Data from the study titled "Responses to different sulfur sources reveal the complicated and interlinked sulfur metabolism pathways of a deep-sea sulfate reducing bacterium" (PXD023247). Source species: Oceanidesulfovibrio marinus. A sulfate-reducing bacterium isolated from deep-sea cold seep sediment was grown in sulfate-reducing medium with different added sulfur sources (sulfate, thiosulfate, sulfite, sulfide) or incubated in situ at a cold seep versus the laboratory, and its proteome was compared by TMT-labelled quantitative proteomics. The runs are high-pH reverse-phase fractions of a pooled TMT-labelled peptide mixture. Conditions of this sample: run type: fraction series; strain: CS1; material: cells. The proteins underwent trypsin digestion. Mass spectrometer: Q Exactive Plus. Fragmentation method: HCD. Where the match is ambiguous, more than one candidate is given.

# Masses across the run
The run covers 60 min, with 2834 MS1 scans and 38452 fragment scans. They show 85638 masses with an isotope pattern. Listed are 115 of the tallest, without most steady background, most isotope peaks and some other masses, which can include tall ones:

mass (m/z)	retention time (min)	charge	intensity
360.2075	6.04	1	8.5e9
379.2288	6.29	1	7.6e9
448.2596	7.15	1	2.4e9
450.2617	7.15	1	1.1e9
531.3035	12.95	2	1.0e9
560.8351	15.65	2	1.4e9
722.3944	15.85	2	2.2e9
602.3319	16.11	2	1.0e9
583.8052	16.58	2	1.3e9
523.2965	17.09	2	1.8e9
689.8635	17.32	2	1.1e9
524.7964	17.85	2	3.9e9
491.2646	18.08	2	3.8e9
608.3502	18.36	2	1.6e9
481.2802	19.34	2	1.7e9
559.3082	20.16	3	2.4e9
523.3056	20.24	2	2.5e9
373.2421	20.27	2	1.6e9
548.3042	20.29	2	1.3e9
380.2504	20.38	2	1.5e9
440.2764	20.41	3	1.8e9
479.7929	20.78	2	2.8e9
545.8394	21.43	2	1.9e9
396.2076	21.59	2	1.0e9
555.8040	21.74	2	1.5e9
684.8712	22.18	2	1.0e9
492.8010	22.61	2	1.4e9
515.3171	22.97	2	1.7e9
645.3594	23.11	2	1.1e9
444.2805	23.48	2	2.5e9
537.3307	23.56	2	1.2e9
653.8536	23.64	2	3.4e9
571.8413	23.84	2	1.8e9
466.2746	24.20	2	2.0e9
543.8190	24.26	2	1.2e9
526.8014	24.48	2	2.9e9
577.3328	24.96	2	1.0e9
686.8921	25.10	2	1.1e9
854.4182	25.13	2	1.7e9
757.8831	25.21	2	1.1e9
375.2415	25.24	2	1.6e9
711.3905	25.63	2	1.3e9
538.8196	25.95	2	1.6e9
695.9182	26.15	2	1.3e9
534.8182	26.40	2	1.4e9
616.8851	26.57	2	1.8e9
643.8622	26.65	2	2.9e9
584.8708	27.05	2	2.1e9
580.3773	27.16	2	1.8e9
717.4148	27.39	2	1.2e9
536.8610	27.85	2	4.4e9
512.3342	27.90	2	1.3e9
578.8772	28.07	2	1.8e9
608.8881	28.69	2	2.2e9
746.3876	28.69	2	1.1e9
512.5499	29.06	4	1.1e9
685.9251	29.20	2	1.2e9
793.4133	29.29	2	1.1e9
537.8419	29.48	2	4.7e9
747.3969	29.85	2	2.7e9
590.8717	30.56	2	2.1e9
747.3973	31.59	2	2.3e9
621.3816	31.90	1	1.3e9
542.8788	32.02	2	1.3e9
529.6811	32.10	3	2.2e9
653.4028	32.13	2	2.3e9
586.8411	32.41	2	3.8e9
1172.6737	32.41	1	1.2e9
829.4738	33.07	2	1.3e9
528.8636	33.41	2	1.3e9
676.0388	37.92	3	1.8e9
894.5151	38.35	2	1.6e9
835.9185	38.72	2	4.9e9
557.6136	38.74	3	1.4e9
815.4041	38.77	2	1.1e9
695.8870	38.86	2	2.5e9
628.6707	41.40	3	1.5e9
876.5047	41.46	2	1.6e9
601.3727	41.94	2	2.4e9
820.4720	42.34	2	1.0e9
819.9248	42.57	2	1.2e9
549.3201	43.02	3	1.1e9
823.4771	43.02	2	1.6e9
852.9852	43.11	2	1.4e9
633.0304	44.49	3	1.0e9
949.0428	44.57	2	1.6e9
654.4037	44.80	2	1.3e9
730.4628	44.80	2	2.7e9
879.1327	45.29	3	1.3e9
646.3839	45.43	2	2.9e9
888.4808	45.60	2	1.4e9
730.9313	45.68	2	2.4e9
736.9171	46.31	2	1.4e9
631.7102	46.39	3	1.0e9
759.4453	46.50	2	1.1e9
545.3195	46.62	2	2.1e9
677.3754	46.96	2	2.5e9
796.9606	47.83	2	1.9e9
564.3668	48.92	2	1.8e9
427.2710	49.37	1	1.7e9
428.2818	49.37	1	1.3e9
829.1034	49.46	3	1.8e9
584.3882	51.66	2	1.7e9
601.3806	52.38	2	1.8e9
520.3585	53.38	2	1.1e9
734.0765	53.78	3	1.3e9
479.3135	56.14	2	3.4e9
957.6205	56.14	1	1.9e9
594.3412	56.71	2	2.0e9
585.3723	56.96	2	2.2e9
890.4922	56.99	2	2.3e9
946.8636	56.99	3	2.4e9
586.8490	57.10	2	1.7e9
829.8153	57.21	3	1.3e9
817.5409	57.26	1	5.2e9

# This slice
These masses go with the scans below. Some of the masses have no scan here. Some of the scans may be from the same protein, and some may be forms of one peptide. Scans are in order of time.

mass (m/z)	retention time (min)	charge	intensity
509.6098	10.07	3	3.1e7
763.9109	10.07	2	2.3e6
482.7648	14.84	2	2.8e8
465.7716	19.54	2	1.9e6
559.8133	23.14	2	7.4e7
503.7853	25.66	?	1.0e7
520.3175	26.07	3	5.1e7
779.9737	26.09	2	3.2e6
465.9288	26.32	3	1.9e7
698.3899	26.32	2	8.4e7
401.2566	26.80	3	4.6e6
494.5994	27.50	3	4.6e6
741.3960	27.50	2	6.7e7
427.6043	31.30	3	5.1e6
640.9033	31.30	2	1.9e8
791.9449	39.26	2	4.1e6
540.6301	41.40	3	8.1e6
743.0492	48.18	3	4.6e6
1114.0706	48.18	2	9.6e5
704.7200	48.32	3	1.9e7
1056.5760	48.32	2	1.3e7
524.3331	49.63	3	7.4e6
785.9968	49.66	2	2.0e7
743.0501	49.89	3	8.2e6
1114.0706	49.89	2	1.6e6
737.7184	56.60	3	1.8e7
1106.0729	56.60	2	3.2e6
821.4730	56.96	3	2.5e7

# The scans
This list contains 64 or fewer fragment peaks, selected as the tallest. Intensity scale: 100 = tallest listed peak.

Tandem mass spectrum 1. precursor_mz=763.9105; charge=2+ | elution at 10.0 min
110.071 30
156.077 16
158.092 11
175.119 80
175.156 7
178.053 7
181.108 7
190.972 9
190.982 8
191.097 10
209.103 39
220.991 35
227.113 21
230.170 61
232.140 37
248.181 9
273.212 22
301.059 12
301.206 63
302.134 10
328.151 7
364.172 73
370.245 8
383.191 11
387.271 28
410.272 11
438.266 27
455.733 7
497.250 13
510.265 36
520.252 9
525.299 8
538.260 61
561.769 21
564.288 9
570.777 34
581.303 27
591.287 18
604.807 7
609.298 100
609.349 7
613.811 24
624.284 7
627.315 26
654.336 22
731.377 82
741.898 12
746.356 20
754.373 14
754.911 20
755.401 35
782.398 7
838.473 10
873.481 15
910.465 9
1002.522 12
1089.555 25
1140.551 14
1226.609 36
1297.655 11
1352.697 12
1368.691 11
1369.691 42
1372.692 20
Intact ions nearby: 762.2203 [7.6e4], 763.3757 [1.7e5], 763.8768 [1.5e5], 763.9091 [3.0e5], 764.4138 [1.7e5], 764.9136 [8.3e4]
Putative IDs: {"[+229.1629]-AHSEQQTELVR": "almost certain, 99%"}
Source protein: Cytosolic protein (E8L03_12360, A0ABX6NGC4)
What each peak is: 175.119 (y1); 301.206 (b1); 230.170 (cleaved tag); 1226.609 (y10); 755.401 (precursor-NH3 2+); 570.777 (b8 2+); 110.071 (immonium H); 387.271 (y3); 438.266 (b2); 627.315 (b9 2+); 1089.555 (y9); 613.811 (y10 2+); 273.212 (a1); 654.336 (b4); 561.769 (b8-H2O 2+); 754.911 (precursor-H2O 2+); 873.481 (y7); 1140.551 (b8); 497.250 (b7-H2O 2+); 1352.697 (b10); 1002.522 (y8); 158.092 (y1-NH3); 410.272 (a2); 383.191 (b5-NH3 2+); 910.465 (b6); 370.245 (y3-NH3); 525.299 (b3); 782.398 (b5); 455.733 (b6 2+); 604.807 (y10-H2O 2+)

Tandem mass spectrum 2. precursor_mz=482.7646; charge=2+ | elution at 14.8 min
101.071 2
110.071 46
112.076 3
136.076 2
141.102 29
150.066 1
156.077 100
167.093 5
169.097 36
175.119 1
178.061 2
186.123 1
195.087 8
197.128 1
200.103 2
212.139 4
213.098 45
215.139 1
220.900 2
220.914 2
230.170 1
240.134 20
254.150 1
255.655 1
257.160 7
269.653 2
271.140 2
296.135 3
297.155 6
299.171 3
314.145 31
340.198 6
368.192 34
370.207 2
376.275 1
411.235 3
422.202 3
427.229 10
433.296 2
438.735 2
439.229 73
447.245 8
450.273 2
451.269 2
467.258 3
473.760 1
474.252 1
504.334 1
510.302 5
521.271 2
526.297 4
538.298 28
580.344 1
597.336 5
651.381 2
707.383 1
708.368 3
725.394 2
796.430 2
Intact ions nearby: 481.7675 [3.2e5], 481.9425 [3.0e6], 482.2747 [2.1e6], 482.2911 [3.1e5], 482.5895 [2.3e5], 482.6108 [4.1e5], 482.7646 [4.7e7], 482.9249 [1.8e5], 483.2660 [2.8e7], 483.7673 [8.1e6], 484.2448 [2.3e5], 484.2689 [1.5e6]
Putative IDs: no reliable match

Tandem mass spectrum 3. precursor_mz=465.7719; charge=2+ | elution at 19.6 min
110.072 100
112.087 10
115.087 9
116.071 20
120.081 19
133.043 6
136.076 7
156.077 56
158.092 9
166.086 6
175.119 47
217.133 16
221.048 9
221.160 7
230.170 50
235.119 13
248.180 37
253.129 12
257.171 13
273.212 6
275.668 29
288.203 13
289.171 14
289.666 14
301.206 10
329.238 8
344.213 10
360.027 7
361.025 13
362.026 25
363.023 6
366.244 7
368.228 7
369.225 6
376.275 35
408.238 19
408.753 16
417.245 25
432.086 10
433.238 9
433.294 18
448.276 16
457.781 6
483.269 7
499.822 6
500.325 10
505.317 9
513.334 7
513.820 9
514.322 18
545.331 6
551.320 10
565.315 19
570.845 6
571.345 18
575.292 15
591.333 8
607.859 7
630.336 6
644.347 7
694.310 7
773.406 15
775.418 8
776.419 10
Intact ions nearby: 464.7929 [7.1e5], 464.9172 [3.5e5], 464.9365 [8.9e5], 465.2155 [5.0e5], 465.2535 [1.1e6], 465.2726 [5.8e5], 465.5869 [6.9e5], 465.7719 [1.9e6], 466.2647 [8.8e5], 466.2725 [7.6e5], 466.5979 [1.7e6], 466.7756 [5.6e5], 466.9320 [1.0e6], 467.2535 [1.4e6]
Putative IDs: {"[+229.1629]-AFPGGRP": "highly likely, 90%"}
Source protein: ABC transporter permease subunit (E8L03_19495, A0ABX6NL75)
What each peak is: 230.170 (cleaved tag); 116.071 (y1); 408.238 (b6 2+); 120.081 (immonium F); 448.276 (b2); 301.206 (b1); 112.087 (immonium R-NH3); 483.269 (y5); 545.331 (b3); 630.336 (y6); 273.212 (a1)

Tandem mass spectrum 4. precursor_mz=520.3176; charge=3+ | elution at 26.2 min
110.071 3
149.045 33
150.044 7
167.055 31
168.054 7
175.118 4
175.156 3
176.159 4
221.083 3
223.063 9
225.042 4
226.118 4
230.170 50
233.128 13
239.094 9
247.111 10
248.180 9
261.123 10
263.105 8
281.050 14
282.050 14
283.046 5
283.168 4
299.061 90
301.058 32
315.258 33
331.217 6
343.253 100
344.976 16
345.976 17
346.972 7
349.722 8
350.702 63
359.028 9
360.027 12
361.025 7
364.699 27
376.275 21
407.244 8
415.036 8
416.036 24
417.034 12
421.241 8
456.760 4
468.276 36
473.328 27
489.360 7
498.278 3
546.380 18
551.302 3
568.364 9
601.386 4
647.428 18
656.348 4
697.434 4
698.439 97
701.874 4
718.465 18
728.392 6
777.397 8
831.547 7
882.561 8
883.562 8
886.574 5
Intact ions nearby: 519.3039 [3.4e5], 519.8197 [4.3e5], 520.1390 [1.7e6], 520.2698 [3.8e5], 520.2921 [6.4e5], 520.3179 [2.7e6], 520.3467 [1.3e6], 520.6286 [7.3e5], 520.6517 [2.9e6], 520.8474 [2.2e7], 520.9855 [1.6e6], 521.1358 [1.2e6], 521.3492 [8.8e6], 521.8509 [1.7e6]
Putative IDs: {"[+229.1629]-THPYIATGLK[+229.1629]": "almost certain, 99%"}
Source protein: Diaminopimelate decarboxylase (lysA, A0ABX6NBZ9)
What each peak is: 230.170 (cleaved tag); 468.276 (b2); 364.699 (b4 2+); 376.275 (y1); 718.465 (y5); 647.428 (y4); 546.380 (y3); 421.241 (b5 2+); 489.360 (y2); 831.547 (y6); 331.217 (b1); 728.392 (b4); 283.168 (b3 2+); 456.760 (b6 2+); 498.278 (b7-H2O 2+); 110.071 (immonium H)

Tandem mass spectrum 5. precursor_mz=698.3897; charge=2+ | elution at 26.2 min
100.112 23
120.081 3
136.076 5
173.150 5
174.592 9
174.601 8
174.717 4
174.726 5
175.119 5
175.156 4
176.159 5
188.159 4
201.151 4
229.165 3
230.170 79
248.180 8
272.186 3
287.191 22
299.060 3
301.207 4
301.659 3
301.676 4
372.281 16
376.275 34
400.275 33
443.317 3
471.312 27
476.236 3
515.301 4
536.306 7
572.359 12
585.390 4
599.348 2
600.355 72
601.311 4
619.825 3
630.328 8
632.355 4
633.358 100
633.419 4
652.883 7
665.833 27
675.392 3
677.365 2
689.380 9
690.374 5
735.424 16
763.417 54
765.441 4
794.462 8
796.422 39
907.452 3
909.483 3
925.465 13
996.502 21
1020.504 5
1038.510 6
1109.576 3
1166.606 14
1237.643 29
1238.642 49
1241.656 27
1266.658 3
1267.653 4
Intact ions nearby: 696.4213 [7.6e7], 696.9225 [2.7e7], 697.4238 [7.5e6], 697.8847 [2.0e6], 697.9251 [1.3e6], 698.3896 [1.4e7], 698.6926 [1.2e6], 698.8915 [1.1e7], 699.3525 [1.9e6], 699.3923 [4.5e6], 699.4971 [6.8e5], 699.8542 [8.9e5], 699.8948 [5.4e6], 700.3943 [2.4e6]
Putative IDs: {"[+229.1629]-GLAEYPC[+57.0215]K[+229.1629]": "almost certain, 99%"}
Source protein: Cytosolic protein (E8L03_12360, A0ABX6NGC4)
What each peak is: 633.358 (y3); 230.170 (cleaved tag); 600.355 (b4); 763.417 (b5); 796.422 (y4); 376.275 (y1); 400.275 (b2); 471.312 (b3); 287.191 (b1); 996.502 (y6); 372.281 (a2); 735.424 (a5); 925.465 (y5); 572.359 (a4); 689.380 (precursor-H2O 2+); 536.306 (y2); 136.076 (immonium Y); 1020.504 (b7); 907.452 (y5-H2O); 1109.576 (y7); 443.317 (a3)

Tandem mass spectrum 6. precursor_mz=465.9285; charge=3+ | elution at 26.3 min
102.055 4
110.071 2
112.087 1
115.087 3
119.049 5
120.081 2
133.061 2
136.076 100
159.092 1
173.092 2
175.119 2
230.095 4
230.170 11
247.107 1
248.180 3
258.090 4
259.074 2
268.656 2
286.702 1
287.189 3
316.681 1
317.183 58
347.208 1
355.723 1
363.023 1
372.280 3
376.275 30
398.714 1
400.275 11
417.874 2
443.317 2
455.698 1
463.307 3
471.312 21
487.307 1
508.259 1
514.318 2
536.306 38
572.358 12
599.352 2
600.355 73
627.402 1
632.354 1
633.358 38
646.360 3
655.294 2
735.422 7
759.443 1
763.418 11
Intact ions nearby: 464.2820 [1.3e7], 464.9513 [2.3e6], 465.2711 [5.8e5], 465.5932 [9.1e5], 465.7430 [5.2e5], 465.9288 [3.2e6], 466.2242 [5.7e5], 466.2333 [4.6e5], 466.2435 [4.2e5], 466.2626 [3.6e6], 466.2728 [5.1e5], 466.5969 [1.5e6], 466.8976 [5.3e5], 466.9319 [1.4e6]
Same neutral mass as scan 5, in a different charge state and at about the same time. The peaks in common include that scan's b1, b2, b3, b4, b5, y1, y2 and y3.
Putative IDs: {"[+229.1629]-GLAEYPC[+57.0215]K[+229.1629]": "almost certain, 99%"}
Source protein: Cytosolic protein (E8L03_12360, A0ABX6NGC4)
What each peak is: 136.076 (immonium Y); 600.355 (b4); 317.183 (y3 2+); 633.358 (y3); 536.306 (y2); 376.275 (y1); 471.312 (b3); 572.358 (a4); 230.170 (cleaved tag); 763.418 (b5); 400.275 (b2); 735.422 (a5); 230.095 (int PC[+57.0215]-CO); 102.055 (immonium E); 258.090 (int PC[+57.0215]); 372.280 (a2); 287.189 (b1); 443.317 (a3); 268.656 (y2 2+); 398.714 (y4 2+)

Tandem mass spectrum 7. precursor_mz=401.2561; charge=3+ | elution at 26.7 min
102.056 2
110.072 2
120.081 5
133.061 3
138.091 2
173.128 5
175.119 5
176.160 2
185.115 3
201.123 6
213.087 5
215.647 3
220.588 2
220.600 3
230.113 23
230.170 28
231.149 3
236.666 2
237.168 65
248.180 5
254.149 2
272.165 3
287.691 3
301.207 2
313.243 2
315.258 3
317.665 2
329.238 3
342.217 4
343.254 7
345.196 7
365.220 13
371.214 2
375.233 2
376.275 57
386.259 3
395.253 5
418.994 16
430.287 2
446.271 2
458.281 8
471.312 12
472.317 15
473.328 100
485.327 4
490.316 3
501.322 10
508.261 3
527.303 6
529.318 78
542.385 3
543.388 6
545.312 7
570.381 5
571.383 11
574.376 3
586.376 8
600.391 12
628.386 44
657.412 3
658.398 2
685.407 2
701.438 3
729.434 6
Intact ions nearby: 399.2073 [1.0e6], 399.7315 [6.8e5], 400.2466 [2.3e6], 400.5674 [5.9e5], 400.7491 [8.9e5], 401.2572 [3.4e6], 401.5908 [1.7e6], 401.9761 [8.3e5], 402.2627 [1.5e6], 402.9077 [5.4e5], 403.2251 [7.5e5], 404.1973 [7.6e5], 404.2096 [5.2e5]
Putative IDs: {"[+229.1629]-IGEVTPK[+229.1629]": "about even, 55%", "anything else": "about even, 45%"}
Source protein: Diaminopimelate decarboxylase (lysA, A0ABX6NBZ9), if the peptide is right
What each peak is: 473.328 (y2); 529.318 (b3); 237.168 (y2 2+); 376.275 (y1); 628.386 (b4); 230.170 (cleaved tag); 600.391 (a4); 501.322 (a3); 343.254 (b1); 729.434 (b5); 201.123 (int VT); 173.128 (int VT-CO); 395.253 (precursor-H2O 3+); 287.691 (y3 2+); 574.376 (y3); 315.258 (a1); 701.438 (a5); 102.056 (immonium E)

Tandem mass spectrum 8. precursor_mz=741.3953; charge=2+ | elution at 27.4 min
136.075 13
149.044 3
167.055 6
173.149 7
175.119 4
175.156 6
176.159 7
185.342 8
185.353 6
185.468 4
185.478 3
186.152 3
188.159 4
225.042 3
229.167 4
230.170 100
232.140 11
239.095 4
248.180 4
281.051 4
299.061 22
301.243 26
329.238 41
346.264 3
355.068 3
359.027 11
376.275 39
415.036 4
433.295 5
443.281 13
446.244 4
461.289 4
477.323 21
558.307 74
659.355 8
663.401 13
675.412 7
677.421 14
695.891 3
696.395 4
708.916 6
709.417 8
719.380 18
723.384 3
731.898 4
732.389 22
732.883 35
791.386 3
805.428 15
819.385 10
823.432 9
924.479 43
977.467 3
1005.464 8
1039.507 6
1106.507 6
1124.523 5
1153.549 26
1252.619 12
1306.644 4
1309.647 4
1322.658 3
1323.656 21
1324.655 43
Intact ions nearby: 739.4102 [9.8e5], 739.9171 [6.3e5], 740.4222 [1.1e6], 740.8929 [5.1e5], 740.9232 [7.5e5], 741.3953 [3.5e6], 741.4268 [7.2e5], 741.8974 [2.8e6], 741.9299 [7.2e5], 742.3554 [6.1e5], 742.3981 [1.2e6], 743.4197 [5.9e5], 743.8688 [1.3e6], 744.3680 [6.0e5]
Putative IDs: {"[+229.1629]-VNDTC[+57.0215]WTK[+229.1629]": "almost certain, 99%"}
Source protein: Cytosolic protein (E8L03_12360, A0ABX6NGC4)
What each peak is: 230.170 (cleaved tag); 558.307 (b3); 924.479 (y5); 329.238 (b1); 376.275 (y1); 732.883 (precursor-NH3 2+); 1153.549 (y7); 301.243 (a1); 732.389 (precursor-H2O 2+); 477.323 (y2); 805.428 (y4-H2O); 663.401 (y3); 443.281 (b2); 819.385 (b5); 823.432 (y4); 659.355 (b4); 1005.464 (b6); 1039.507 (y6); 1106.507 (b7); 977.467 (a6); 791.386 (a5)

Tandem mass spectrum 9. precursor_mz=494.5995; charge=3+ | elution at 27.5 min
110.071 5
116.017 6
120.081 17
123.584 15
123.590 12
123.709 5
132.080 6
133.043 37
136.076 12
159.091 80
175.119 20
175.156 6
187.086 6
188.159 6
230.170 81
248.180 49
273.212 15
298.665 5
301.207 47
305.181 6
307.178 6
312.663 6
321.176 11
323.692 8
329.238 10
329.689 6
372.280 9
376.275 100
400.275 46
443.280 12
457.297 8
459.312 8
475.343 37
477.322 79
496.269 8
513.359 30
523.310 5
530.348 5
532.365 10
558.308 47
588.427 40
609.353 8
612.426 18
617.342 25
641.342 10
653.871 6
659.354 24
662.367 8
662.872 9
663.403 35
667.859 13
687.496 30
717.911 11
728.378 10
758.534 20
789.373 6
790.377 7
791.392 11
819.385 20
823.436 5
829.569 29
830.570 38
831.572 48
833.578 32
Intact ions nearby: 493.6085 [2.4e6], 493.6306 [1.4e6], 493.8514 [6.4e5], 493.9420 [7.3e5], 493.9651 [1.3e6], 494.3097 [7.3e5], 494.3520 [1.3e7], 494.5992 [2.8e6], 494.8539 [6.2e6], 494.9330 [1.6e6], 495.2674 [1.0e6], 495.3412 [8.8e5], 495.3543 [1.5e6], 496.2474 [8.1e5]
The same neutral mass as scan 8, at another charge and at about the same time. The peaks in common include that scan's b2, b3, b4, b5, y1, y2, y3 and y4.
Putative IDs: {"[+229.1629]-VNDTC[+57.0215]WTK[+229.1629]": "almost certain, 99%"}
Source protein: Cytosolic protein (E8L03_12360, A0ABX6NGC4)
What each peak is: 376.275 (y1); 230.170 (cleaved tag); 159.091 (immonium W); 477.322 (y2); 558.308 (b3); 133.043 (immonium C(cam)); 663.403 (y3); 659.354 (b4); 819.385 (b5); 443.280 (b2); 791.392 (a5); 641.342 (b4-H2O); 329.238 (b1); 459.312 (y2-H2O); 323.692 (y3-NH3 2+); 823.436 (y4)

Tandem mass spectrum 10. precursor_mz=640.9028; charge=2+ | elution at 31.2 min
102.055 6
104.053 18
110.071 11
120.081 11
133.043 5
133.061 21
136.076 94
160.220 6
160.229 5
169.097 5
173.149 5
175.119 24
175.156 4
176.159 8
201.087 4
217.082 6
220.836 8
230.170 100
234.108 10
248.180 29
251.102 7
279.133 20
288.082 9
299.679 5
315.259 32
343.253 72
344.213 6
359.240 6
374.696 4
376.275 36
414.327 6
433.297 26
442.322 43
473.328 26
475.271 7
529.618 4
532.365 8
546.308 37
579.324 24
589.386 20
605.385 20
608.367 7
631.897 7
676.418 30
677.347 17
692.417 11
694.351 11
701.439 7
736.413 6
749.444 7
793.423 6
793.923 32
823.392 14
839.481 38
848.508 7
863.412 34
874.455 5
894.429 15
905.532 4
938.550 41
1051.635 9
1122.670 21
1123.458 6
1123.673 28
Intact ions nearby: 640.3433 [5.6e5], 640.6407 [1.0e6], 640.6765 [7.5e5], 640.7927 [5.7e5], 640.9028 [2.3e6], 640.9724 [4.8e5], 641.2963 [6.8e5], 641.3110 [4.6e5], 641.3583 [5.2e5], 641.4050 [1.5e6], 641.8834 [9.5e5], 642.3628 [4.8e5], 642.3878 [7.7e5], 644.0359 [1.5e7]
Putative IDs: {"[+229.1629]-IVYSGVGK[+229.1629]": "almost certain, 99%"}
Source protein: Diaminopimelate decarboxylase (lysA, A0ABX6NBZ9)
What each peak is: 230.170 (cleaved tag); 136.076 (immonium Y); 343.253 (b1); 442.322 (b2); 938.550 (y7); 839.481 (y6); 376.275 (y1); 315.259 (a1); 676.418 (y5); 433.297 (y2); 605.385 (b3); 589.386 (y4); 692.417 (b4); 532.365 (y3); 848.508 (b6); 631.897 (precursor-H2O 2+); 749.444 (b5); 251.102 (int YS); 414.327 (a2); 905.532 (b7)

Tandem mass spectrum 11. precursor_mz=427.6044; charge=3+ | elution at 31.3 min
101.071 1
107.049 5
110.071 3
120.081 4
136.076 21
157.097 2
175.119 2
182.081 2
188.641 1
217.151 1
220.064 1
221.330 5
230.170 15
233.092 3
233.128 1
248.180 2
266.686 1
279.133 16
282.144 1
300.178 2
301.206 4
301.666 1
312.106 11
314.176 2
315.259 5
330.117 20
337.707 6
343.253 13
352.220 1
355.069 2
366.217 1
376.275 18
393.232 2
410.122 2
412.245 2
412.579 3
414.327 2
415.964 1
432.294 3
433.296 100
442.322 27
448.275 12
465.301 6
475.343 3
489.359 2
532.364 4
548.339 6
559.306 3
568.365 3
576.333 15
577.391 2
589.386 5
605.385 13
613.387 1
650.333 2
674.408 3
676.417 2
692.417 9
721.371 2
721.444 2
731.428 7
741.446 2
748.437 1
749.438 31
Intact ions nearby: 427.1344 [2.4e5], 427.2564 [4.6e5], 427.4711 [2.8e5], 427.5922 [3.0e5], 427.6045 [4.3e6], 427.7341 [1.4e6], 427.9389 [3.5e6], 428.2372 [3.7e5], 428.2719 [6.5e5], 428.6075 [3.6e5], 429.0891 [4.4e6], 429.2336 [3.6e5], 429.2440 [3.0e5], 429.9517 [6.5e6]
Same neutral mass as scan 10, at another charge and at about the same time. Shared peaks include scan 10's b3, b4, b5, y1, y2, y3, y4 and y5.
Putative IDs: {"[+229.1629]-IVYSGVGK[+229.1629]": "almost certain, 99%"}
Source protein: Diaminopimelate decarboxylase (lysA, A0ABX6NBZ9)
What each peak is: 433.296 (y2); 749.438 (b5); 442.322 (b2); 136.076 (immonium Y); 376.275 (y1); 230.170 (cleaved tag); 343.253 (b1); 605.385 (b3); 692.417 (b4); 731.428 (b5-H2O); 589.386 (y4); 315.259 (a1); 532.364 (y3); 674.408 (b4-H2O); 157.097 (int GV); 577.391 (a3); 414.327 (a2); 721.444 (a5); 676.417 (y5); 217.151 (y2 2+); 266.686 (y3 2+); 188.641 (y1 2+)

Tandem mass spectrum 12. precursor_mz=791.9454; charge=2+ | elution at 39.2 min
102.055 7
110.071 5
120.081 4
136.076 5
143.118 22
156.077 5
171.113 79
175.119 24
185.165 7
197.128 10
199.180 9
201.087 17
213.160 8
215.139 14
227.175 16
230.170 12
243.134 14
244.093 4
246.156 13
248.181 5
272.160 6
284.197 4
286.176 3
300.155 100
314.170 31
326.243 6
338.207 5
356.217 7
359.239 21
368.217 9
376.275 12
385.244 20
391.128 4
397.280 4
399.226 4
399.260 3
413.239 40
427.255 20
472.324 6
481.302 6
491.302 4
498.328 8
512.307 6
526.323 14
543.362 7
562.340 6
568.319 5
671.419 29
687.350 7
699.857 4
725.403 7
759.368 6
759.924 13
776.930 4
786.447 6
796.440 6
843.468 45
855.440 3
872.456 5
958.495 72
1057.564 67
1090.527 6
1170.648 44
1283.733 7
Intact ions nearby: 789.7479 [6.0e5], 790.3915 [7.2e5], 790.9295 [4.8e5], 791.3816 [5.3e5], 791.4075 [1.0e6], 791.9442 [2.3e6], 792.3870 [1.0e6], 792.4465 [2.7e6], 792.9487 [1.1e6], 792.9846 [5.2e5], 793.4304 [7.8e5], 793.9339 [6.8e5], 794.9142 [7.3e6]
Putative IDs: {"VAEILVDGDQAILAR": "almost certain, 99%"}
Source protein: Diaminopimelate decarboxylase (lysA, A0ABX6NBZ9)
What each peak is: 300.155 (b3); 171.113 (b2); 958.495 (y9); 1057.564 (y10); 843.468 (y8); 1170.648 (y11); 413.239 (b4); 314.170 (int AEI); 671.419 (y6); 175.119 (y1); 143.118 (a2); 359.239 (y3); 385.244 (a4); 427.255 (int AEIL); 201.087 (int AE); 227.175 (int IL); 526.323 (b5); 243.134 (int EI); 215.139 (int EI-CO); 246.156 (y2); 199.180 (int IL-CO); 213.160 (int LV); 498.328 (a5); 185.165 (int LV-CO); 543.362 (y5); 102.055 (immonium E); 356.217 (int EIL); 1283.733 (y12); 786.447 (y7); 472.324 (y4); 326.243 (int ILV); 272.160 (a3); 338.207 (int EIL-H2O); 244.093 (int DQ)

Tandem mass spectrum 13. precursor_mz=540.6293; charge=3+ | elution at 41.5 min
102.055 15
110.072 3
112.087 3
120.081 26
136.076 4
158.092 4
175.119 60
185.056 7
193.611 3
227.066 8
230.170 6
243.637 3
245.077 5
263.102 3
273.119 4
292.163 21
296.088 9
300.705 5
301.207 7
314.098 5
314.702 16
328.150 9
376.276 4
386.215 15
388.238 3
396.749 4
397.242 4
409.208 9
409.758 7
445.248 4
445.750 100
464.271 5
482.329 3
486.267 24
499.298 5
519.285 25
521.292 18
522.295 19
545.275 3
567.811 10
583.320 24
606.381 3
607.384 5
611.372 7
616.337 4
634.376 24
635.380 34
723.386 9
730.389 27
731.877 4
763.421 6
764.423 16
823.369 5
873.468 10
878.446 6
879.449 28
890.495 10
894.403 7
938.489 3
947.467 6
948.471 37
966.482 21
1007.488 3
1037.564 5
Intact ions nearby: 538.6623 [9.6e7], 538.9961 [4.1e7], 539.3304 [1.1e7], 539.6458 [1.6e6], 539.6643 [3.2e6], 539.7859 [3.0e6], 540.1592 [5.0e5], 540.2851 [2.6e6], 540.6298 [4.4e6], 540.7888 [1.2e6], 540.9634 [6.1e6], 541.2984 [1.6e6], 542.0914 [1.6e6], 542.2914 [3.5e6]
Putative IDs: {"[+229.1629]-RIEFDFPPVDR": "almost certain, 99%"}
Source protein: Aldo/keto reductase (DQK91_21760, A0A6P1ZE48)
What each peak is: 445.750 (b5 2+); 175.119 (y1); 730.389 (y6); 120.081 (immonium F); 519.285 (b6 2+); 583.320 (y5); 486.267 (y4); 292.163 (y5 2+); 314.702 (b3 2+); 102.055 (immonium E); 890.495 (b5); 567.811 (b7 2+); 873.468 (b5-NH3); 409.208 (int PPVD); 723.386 (b10 2+); 611.372 (b3-NH3); 230.170 (cleaved tag); 1037.564 (b6); 616.337 (b8 2+); 158.092 (y1-NH3); 273.119 (y2-NH3); 243.637 (y4 2+); 112.087 (immonium R-NH3); 263.102 (int FD); 388.238 (b4 2+); 482.329 (b2-NH3)

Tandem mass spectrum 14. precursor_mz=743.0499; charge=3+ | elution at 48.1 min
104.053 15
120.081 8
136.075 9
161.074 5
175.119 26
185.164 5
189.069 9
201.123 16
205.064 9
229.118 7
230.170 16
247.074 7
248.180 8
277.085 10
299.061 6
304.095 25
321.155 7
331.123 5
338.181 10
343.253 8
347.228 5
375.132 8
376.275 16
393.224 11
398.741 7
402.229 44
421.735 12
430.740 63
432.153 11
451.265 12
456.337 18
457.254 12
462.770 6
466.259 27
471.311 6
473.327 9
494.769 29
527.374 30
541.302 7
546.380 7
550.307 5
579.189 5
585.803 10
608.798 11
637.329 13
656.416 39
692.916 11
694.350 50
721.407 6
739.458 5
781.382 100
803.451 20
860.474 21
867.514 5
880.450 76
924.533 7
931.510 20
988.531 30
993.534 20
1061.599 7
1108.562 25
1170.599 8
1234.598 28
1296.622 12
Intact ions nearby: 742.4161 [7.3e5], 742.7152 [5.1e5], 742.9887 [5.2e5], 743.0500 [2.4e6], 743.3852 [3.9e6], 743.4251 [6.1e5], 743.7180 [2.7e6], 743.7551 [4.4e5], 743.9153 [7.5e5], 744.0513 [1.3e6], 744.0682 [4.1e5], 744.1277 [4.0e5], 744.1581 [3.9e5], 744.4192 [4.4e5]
Putative IDs: {"[+229.1629]-LLAEM[+15.9949]GAGMDIVSGGELYR": "almost certain, 99%"}
Source protein: Diaminopimelate decarboxylase (lysA, A0ABX6NBZ9)
What each peak is: 781.382 (y7); 880.450 (y8); 694.350 (y6); 656.416 (b4); 988.531 (b8); 527.374 (b3); 1234.598 (b10); 175.119 (y1); 1108.562 (y10); 304.095 (int GMD); 860.474 (b6); 931.510 (b7); 993.534 (y9); 803.451 (b5); 456.337 (b2); 230.170 (cleaved tag); 201.123 (int DI-CO); 104.053 (immonium M); 637.329 (y5); 1296.622 (y12); 451.265 (y3); 338.181 (y2); 277.085 (int EM[+15.9949]); 205.064 (int M[+15.9949]G); 189.069 (int GM); 136.075 (immonium Y); 343.253 (b1); 375.132 (int AGMD); 1170.599 (b10-CH4SO); 924.533 (b8-CH4SO); 229.118 (int DI); 321.155 (y2-NH3); 247.074 (int MD); 331.123 (int SGGE); 867.514 (b7-CH4SO); 161.074 (int GM-CO); 739.458 (b5-CH4SO)

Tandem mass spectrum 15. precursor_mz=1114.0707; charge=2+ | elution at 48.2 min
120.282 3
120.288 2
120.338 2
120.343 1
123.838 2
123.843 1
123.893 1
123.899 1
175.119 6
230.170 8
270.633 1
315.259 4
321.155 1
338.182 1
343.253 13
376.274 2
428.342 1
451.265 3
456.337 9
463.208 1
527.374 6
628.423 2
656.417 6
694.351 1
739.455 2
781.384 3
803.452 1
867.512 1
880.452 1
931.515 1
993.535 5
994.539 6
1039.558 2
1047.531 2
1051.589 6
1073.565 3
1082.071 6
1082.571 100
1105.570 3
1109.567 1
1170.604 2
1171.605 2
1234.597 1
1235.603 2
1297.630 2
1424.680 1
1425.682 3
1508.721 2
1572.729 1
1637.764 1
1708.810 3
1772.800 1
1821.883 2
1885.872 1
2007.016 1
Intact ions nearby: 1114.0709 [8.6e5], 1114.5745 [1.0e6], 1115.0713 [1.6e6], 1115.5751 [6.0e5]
The same neutral mass as scan 14, in a different charge state and at about the same time. Recurring here: scan 14's b10, y1, y2, y3, y6, y7, y8 and y9.
Putative IDs: {"[+229.1629]-LLAEM[+15.9949]GAGMDIVSGGELYR": "almost certain, 99%"}
Source protein: Diaminopimelate decarboxylase (lysA, A0ABX6NBZ9)
What each peak is: 343.253 (b1); 456.337 (b2); 230.170 (cleaved tag); 1082.071 (precursor-CH4SO 2+); 656.417 (b4); 527.374 (b3); 175.119 (y1); 993.535 (y9); 315.259 (a1); 781.384 (y7); 451.265 (y3); 1171.605 (b10-CH4SO isotope); 1170.604 (b10-CH4SO); 1235.603 (b10 isotope); 628.423 (a4); 739.455 (b5-CH4SO); 1234.597 (b10); 880.452 (y8); 867.512 (b7-CH4SO); 694.351 (y6); 1424.680 (y14); 428.342 (a2); 803.452 (b5); 321.155 (y2-NH3); 338.182 (y2); 931.515 (b7)

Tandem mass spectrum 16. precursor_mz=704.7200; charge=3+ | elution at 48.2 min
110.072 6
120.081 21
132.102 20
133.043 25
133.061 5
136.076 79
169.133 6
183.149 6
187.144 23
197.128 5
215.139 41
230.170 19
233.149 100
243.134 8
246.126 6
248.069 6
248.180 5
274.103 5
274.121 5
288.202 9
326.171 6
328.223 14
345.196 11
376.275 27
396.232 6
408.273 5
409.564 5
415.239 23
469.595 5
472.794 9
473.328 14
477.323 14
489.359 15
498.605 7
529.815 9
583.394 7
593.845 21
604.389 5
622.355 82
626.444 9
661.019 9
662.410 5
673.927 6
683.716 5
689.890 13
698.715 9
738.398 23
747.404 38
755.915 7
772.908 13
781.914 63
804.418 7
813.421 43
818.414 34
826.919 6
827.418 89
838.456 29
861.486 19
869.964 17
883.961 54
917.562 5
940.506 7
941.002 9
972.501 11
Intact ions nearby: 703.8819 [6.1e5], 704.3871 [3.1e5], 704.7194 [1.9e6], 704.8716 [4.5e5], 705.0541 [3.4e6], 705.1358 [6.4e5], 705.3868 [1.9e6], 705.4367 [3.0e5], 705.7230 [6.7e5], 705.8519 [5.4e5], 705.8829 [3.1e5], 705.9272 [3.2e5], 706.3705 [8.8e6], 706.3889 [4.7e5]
Putative IDs: {"[+229.1629]-DK[+229.1629]LENQGYSC[+57.0215]LLTL": "almost certain, 99%"}
Source protein: Adenine phosphoribosyltransferase (apt, A0A6P1ZHR8)
What each peak is: 233.149 (y2); 827.418 (b10 2+); 622.355 (b7 2+); 136.076 (immonium Y); 883.961 (b11 2+); 215.139 (y2-H2O); 747.404 (b9 2+); 818.414 (b10-H2O 2+); 133.043 (immonium C(cam)); 738.398 (b9-H2O 2+); 593.845 (b6 2+); 132.102 (y1); 230.170 (cleaved tag); 328.223 (y3-H2O); 345.196 (b1); 472.794 (b4 2+); 698.715 (precursor-H2O 3+); 529.815 (b5 2+); 941.002 (b12 2+ isotope); 243.134 (int LE); 940.506 (b12 2+); 246.126 (int C[+57.0215]L-CO); 248.069 (int SC[+57.0215]); 274.121 (int C[+57.0215]L); 408.273 (b3 2+)

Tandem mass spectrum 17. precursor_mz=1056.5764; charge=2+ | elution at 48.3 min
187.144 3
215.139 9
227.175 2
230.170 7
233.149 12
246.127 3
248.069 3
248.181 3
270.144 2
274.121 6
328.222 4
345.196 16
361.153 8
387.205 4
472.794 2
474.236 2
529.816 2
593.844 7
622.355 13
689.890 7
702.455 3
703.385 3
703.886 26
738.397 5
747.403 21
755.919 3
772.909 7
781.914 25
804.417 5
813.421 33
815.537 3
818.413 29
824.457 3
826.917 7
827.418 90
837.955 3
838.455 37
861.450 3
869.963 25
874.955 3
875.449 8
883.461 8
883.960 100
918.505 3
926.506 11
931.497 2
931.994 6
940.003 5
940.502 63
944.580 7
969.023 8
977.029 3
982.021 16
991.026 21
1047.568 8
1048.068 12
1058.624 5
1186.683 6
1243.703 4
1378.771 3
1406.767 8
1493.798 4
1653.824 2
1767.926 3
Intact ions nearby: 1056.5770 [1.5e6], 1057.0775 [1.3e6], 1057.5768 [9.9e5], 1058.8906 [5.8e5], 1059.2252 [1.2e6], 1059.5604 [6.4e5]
Same neutral mass as scan 16, in a different charge state and at about the same time. Shared peaks include that scan's b1, b7 2+, b9 2+, b10 2+, b11 2+, b12 2+ and y2.
Putative IDs: {"[+229.1629]-DK[+229.1629]LENQGYSC[+57.0215]LLTL": "almost certain, 99%"}
Source protein: Adenine phosphoribosyltransferase (apt, A0A6P1ZHR8)
What each peak is: 883.960 (b11 2+); 827.418 (b10 2+); 940.502 (b12 2+); 818.413 (b10-H2O 2+); 703.886 (b8 2+); 747.403 (b9 2+); 991.026 (b13 2+); 345.196 (b1); 982.021 (b13-H2O 2+); 622.355 (b7 2+); 233.149 (y2); 1048.068 (precursor-NH3 2+); 215.139 (y2-H2O); 875.449 (b11-NH3 2+); 1406.767 (b8); 361.153 (int SC[+57.0215]L); 1047.568 (precursor-H2O 2+); 944.580 (b4); 230.170 (cleaved tag); 931.994 (b12-NH3 2+); 1186.683 (b6); 274.121 (int C[+57.0215]L); 738.397 (b9-H2O 2+); 1058.624 (b5); 387.205 (int C[+57.0215]LL); 1243.703 (b7); 1493.798 (b9); 328.222 (y3-H2O); 815.537 (b3); 248.069 (int SC[+57.0215]); 1378.771 (a8); 702.455 (b2); 246.127 (int C[+57.0215]L-CO); 874.955 (b11-H2O 2+); 1653.824 (b10); 931.497 (b12-H2O 2+); 227.175 (int LL); 474.236 (int SC[+57.0215]LL)

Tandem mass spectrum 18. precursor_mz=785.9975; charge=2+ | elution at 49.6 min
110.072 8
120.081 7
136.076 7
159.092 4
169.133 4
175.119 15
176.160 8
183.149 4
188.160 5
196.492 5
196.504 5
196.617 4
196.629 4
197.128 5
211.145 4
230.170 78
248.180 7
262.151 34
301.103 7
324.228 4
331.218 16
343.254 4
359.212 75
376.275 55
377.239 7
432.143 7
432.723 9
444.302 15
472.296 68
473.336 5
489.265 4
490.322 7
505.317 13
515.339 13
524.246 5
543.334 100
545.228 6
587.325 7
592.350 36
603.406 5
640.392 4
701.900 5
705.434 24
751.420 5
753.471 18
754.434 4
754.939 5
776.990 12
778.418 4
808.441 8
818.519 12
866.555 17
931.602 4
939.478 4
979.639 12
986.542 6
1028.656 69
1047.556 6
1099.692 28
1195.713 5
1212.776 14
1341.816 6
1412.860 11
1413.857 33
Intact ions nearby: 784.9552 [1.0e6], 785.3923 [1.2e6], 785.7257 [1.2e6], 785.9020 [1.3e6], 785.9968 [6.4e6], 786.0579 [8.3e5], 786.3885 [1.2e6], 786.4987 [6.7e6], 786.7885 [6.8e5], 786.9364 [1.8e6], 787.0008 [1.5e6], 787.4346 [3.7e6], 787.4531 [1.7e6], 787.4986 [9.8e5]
Putative IDs: {"[+229.1629]-EIAPLLLSEK[+229.1629]": "almost certain, 99%"}
Source protein: Aldo/keto reductase (DQK91_21760, A0A6P1ZE48)
What each peak is: 543.334 (b3); 230.170 (cleaved tag); 359.212 (b1); 1028.656 (y7); 472.296 (b2); 376.275 (y1); 592.350 (y3); 1099.692 (y8); 705.434 (y4); 753.471 (b5); 866.555 (b6); 331.218 (a1); 444.302 (a2); 1212.776 (y9); 505.317 (y2); 515.339 (a3); 979.639 (b7); 818.519 (y5); 776.990 (precursor-H2O 2+); 1195.713 (b9); 324.228 (int PLL); 211.145 (int PL); 183.149 (int PL-CO); 640.392 (b4); 931.602 (y6)

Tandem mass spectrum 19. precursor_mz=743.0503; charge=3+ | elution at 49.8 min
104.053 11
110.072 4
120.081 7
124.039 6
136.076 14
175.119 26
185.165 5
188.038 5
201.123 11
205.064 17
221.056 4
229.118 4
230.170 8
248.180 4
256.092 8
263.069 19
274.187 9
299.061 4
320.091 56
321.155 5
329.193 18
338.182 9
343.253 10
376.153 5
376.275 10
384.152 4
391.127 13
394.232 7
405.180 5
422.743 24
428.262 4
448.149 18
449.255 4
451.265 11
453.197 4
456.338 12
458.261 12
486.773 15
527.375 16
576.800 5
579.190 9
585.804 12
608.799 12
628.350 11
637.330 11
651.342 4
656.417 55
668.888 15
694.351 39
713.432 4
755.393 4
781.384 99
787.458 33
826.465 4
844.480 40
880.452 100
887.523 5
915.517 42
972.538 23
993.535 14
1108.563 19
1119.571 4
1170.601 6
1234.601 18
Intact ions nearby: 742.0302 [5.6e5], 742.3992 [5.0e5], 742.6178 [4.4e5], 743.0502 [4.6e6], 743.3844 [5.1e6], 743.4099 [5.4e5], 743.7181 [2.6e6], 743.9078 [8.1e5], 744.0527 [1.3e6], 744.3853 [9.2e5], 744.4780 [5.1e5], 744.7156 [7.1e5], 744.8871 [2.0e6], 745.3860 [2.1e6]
The same precursor as scan 14, but 2 min later. A modification may sit on another residue here, which would move the fragments between the two sites. Shared peaks include that scan's y2, y3, y5, y6, y7, y8, y9 and y10.
Putative IDs: {"[+229.1629]-LLAEMGAGM[+15.9949]DIVSGGELYR": "almost certain, 99%"}
Source protein: Diaminopimelate decarboxylase (lysA, A0ABX6NBZ9)
What each peak is: 880.452 (y8); 781.384 (y7); 320.091 (int GM[+15.9949]D); 656.417 (b4); 915.517 (b7); 844.480 (b6); 694.351 (y6); 787.458 (b5); 175.119 (y1); 972.538 (b8); 263.069 (int M[+15.9949]D); 1108.563 (y10); 1234.601 (b10); 205.064 (int GM[+15.9949]); 527.375 (b3); 136.076 (immonium Y); 993.535 (y9); 391.127 (int AGM[+15.9949]D); 456.338 (b2); 104.053 (immonium M); 451.265 (y3); 201.123 (int DI-CO); 637.330 (y5); 343.253 (b1); 338.182 (y2); 230.170 (cleaved tag); 1170.601 (b10-CH4SO); 321.155 (y2-NH3); 887.523 (a7); 376.153 (int M[+15.9949]DI); 826.465 (b6-H2O); 229.118 (int DI); 1119.571 (b9)

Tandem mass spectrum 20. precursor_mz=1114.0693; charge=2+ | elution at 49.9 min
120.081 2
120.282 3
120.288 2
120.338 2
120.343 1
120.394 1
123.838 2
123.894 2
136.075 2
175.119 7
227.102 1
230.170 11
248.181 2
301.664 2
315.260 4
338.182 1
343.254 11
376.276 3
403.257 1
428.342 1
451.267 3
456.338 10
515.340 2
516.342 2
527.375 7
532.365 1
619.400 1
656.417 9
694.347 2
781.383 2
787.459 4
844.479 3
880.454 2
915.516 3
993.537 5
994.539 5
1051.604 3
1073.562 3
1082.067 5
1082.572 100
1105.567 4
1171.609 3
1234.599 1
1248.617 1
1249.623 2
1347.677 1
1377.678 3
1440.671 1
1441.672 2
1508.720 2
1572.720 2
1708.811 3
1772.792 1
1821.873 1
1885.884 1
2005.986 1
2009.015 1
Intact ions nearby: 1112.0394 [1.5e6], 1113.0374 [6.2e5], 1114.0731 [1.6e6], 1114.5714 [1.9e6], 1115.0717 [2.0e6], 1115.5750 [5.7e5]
Same precursor as scan 15, but 2 min later. A modification may sit on another residue here, which would move the fragments between the two sites. Shared peaks include that scan's b10, y1, y2, y3, y6, y7, y8 and y9.
Putative IDs: {"[+229.1629]-LLAEMGAGM[+15.9949]DIVSGGELYR": "almost certain, 99%"}
Source protein: Diaminopimelate decarboxylase (lysA, A0ABX6NBZ9)
What each peak is: 343.254 (b1); 230.170 (cleaved tag); 456.338 (b2); 656.417 (b4); 175.119 (y1); 527.375 (b3); 994.539 (y9 isotope); 993.537 (y9); 1082.067 (precursor-CH4SO 2+); 787.459 (b5); 315.260 (a1); 915.516 (b7); 844.479 (b6); 451.267 (y3); 781.383 (y7); 880.454 (y8); 136.075 (immonium Y); 1441.672 (y14 isotope); 694.347 (y6); 1234.599 (b10); 1440.671 (y14); 428.342 (a2); 1347.677 (b11); 338.182 (y2); 1248.617 (y12-CH4SO)

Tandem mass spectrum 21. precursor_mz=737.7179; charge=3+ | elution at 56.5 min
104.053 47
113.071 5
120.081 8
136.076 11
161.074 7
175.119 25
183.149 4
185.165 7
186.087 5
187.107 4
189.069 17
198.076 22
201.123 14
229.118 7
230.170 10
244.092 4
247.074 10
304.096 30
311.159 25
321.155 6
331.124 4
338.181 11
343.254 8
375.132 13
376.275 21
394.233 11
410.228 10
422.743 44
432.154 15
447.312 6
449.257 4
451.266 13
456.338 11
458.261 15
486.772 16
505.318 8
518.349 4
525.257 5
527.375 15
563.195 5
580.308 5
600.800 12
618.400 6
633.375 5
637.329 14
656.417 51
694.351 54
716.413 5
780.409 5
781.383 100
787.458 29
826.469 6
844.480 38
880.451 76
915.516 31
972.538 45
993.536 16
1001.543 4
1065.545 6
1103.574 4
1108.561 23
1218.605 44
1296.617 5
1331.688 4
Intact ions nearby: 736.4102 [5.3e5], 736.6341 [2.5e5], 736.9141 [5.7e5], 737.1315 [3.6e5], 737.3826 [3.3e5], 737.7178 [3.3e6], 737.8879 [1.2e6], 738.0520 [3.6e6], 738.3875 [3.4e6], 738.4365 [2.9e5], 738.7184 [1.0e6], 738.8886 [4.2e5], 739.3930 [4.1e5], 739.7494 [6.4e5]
Against scan 20, this peptide measures about 15.99 Da lighter. The peaks in common include that scan's b7, y1, y2, y3, y6, y7, y8 and y9. Shifted by that mass: that scan's b10 to 1218.605, b11 to 1331.688.
Putative IDs: {"[+229.1629]-LLAEMGAGMDIVSGGELYR": "almost certain, 99%"}
Source protein: Diaminopimelate decarboxylase (lysA, A0ABX6NBZ9)
What each peak is: 781.383 (y7); 880.451 (y8); 694.351 (y6); 656.417 (b4); 104.053 (immonium M); 972.538 (b8); 1218.605 (b10); 844.480 (b6); 915.516 (b7); 304.096 (int GMD); 787.458 (b5); 175.119 (y1); 1108.561 (y10); 189.069 (int MG); 993.536 (y9); 527.375 (b3); 637.329 (y5); 201.123 (int DI-CO); 375.132 (int AGMD); 451.266 (y3); 338.181 (y2); 136.076 (immonium Y); 456.338 (b2); 230.170 (cleaved tag); 247.074 (int MD); 343.254 (b1); 229.118 (int DI); 161.074 (int MG-CO); 321.155 (y2-NH3); 826.469 (b6-H2O); 186.087 (int GAG); 1296.617 (y12); 580.308 (y4); 1331.688 (b11); 1103.574 (b9); 187.107 (int VS); 244.092 (int GGE); 331.124 (int SGGE)

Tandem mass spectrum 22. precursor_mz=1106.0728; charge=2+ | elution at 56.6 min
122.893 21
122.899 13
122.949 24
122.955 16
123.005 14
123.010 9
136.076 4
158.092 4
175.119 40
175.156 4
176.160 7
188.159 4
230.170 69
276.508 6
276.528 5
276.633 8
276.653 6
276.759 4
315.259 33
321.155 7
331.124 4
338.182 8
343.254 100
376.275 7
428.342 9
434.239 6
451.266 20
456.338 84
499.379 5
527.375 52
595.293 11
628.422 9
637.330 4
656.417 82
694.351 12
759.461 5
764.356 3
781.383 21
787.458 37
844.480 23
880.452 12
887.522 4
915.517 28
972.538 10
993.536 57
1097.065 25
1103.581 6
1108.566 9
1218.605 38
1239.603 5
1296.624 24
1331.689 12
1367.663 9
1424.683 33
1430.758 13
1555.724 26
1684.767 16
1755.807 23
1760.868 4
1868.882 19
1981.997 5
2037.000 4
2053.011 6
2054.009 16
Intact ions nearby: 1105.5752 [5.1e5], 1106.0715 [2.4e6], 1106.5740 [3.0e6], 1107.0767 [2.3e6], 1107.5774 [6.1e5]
The same neutral mass as scan 21, in a different charge state and at about the same time. Shared peaks include scan 21's y3, y5, y6, y7, y8, y9, y10 and y12.
Putative IDs: {"[+229.1629]-LLAEMGAGMDIVSGGELYR": "almost certain, 99%"}
Source protein: Diaminopimelate decarboxylase (lysA, A0ABX6NBZ9)
What each peak is: 343.254 (b1); 456.338 (b2); 656.417 (b4); 230.170 (cleaved tag); 993.536 (y9); 527.375 (b3); 175.119 (y1); 1218.605 (b10); 787.458 (b5); 1424.683 (y14); 315.259 (a1); 915.517 (b7); 1555.724 (y15); 1097.065 (precursor-H2O 2+); 1296.624 (y12); 844.480 (b6); 1755.807 (y17); 781.383 (y7); 451.266 (y3); 1868.882 (y18); 1684.767 (y16); 1430.758 (b12); 694.351 (y6); 880.452 (y8); 1331.689 (b11); 972.538 (b8); 1367.663 (y13); 428.342 (a2); 628.422 (a4); 1108.566 (y10); 338.182 (y2); 321.155 (y2-NH3); 1103.581 (b9); 434.239 (y3-NH3); 1239.603 (y11); 499.379 (a3); 759.461 (a5); 887.522 (a7); 637.330 (y5); 331.124 (int SGGE); 1760.868 (b16); 158.092 (y1-NH3); 136.076 (immonium Y); 764.356 (y7-NH3)

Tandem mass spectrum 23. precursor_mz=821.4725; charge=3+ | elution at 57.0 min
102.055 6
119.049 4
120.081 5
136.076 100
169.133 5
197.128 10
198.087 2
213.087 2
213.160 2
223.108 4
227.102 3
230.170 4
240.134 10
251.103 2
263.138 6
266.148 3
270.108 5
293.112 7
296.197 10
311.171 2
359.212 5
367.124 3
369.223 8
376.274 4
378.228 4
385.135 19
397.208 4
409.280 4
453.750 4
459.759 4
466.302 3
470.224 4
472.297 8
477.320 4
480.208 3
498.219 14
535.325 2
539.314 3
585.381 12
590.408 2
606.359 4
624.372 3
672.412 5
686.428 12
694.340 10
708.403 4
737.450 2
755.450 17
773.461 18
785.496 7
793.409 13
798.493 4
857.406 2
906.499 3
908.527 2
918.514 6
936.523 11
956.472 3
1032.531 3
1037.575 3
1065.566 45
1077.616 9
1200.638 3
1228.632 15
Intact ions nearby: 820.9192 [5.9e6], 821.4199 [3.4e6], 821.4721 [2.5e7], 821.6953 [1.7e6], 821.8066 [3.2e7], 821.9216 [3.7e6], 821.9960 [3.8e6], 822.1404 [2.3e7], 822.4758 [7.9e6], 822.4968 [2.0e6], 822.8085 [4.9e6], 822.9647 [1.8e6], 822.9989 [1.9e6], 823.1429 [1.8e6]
Putative IDs: {"[+229.1629]-SLLELPEFGGLPALQTALAHR": "about even, 60%", "anything else": "about even, 40%"}
Source protein: Cytosolic protein (E8L03_12360, A0ABX6NGC4), if the peptide is right
What each peak is: 1077.616 (y10); 785.496 (b5); 102.055 (immonium E); 672.412 (b4); 120.081 (immonium F); 230.170 (cleaved tag); 539.314 (y10 2+)

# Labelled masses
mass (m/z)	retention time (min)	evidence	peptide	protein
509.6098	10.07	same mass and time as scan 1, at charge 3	[+229.1629]-AHSEQQTELVR	Cytosolic protein (A0ABX6NGC4)
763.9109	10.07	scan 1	[+229.1629]-AHSEQQTELVR	Cytosolic protein (A0ABX6NGC4)
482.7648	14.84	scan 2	not assigned	-
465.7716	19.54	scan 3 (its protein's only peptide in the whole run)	[+229.1629]-AFPGGRP	ABC transporter permease subunit (A0ABX6NL75) (rests on one peptide)
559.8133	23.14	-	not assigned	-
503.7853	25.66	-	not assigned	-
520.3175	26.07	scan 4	[+229.1629]-THPYIATGLK[+229.1629]	lysA
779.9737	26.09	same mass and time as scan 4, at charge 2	[+229.1629]-THPYIATGLK[+229.1629]	lysA
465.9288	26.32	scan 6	[+229.1629]-GLAEYPC[+57.0215]K[+229.1629]	Cytosolic protein (A0ABX6NGC4)
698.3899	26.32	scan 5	[+229.1629]-GLAEYPC[+57.0215]K[+229.1629]	Cytosolic protein (A0ABX6NGC4)
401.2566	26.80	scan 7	[+229.1629]-IGEVTPK[+229.1629] (uncertain)	lysA, if the peptide is right
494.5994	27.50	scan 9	[+229.1629]-VNDTC[+57.0215]WTK[+229.1629]	Cytosolic protein (A0ABX6NGC4)
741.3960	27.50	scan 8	[+229.1629]-VNDTC[+57.0215]WTK[+229.1629]	Cytosolic protein (A0ABX6NGC4)
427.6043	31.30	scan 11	[+229.1629]-IVYSGVGK[+229.1629]	lysA
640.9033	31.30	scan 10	[+229.1629]-IVYSGVGK[+229.1629]	lysA
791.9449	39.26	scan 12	VAEILVDGDQAILAR	lysA
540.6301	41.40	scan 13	[+229.1629]-RIEFDFPPVDR	Aldo/keto reductase (A0A6P1ZE48)
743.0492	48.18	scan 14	[+229.1629]-LLAEM[+15.9949]GAGMDIVSGGELYR	lysA
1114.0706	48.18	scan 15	[+229.1629]-LLAEM[+15.9949]GAGMDIVSGGELYR	lysA
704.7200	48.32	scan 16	[+229.1629]-DK[+229.1629]LENQGYSC[+57.0215]LLTL	apt
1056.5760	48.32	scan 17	[+229.1629]-DK[+229.1629]LENQGYSC[+57.0215]LLTL	apt
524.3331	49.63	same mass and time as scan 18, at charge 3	[+229.1629]-EIAPLLLSEK[+229.1629]	Aldo/keto reductase (A0A6P1ZE48)
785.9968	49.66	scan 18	[+229.1629]-EIAPLLLSEK[+229.1629]	Aldo/keto reductase (A0A6P1ZE48)
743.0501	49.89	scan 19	[+229.1629]-LLAEMGAGM[+15.9949]DIVSGGELYR	lysA
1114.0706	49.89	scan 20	[+229.1629]-LLAEMGAGM[+15.9949]DIVSGGELYR	lysA
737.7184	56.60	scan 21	[+229.1629]-LLAEMGAGMDIVSGGELYR	lysA
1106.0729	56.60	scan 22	[+229.1629]-LLAEMGAGMDIVSGGELYR	lysA
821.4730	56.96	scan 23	[+229.1629]-SLLELPEFGGLPALQTALAHR (uncertain)	Cytosolic protein (A0ABX6NGC4), if the peptide is right

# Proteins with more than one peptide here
- Scans 1, 5, 6, 8 and 9: 3 peptides of Cytosolic protein (E8L03_12360, A0ABX6NGC4). These scans cover residues 2-12, 119-126 and 192-199 of its 242 residues. Scan 23 may belong here too.
- Scans 4, 10, 11, 12, 14, 15, 19, 20, 21 and 22: 4 peptides of Diaminopimelate decarboxylase (lysA, A0ABX6NBZ9). These scans cover residues 70-88, 99-106, 158-167 and 385-399 of its 418 residues. Scan 7 may belong here too.
- Scans 13 and 18: 2 peptides of Aldo/keto reductase (DQK91_21760, A0A6P1ZE48). These scans cover residues 199-208 and 238-248 of its 336 residues.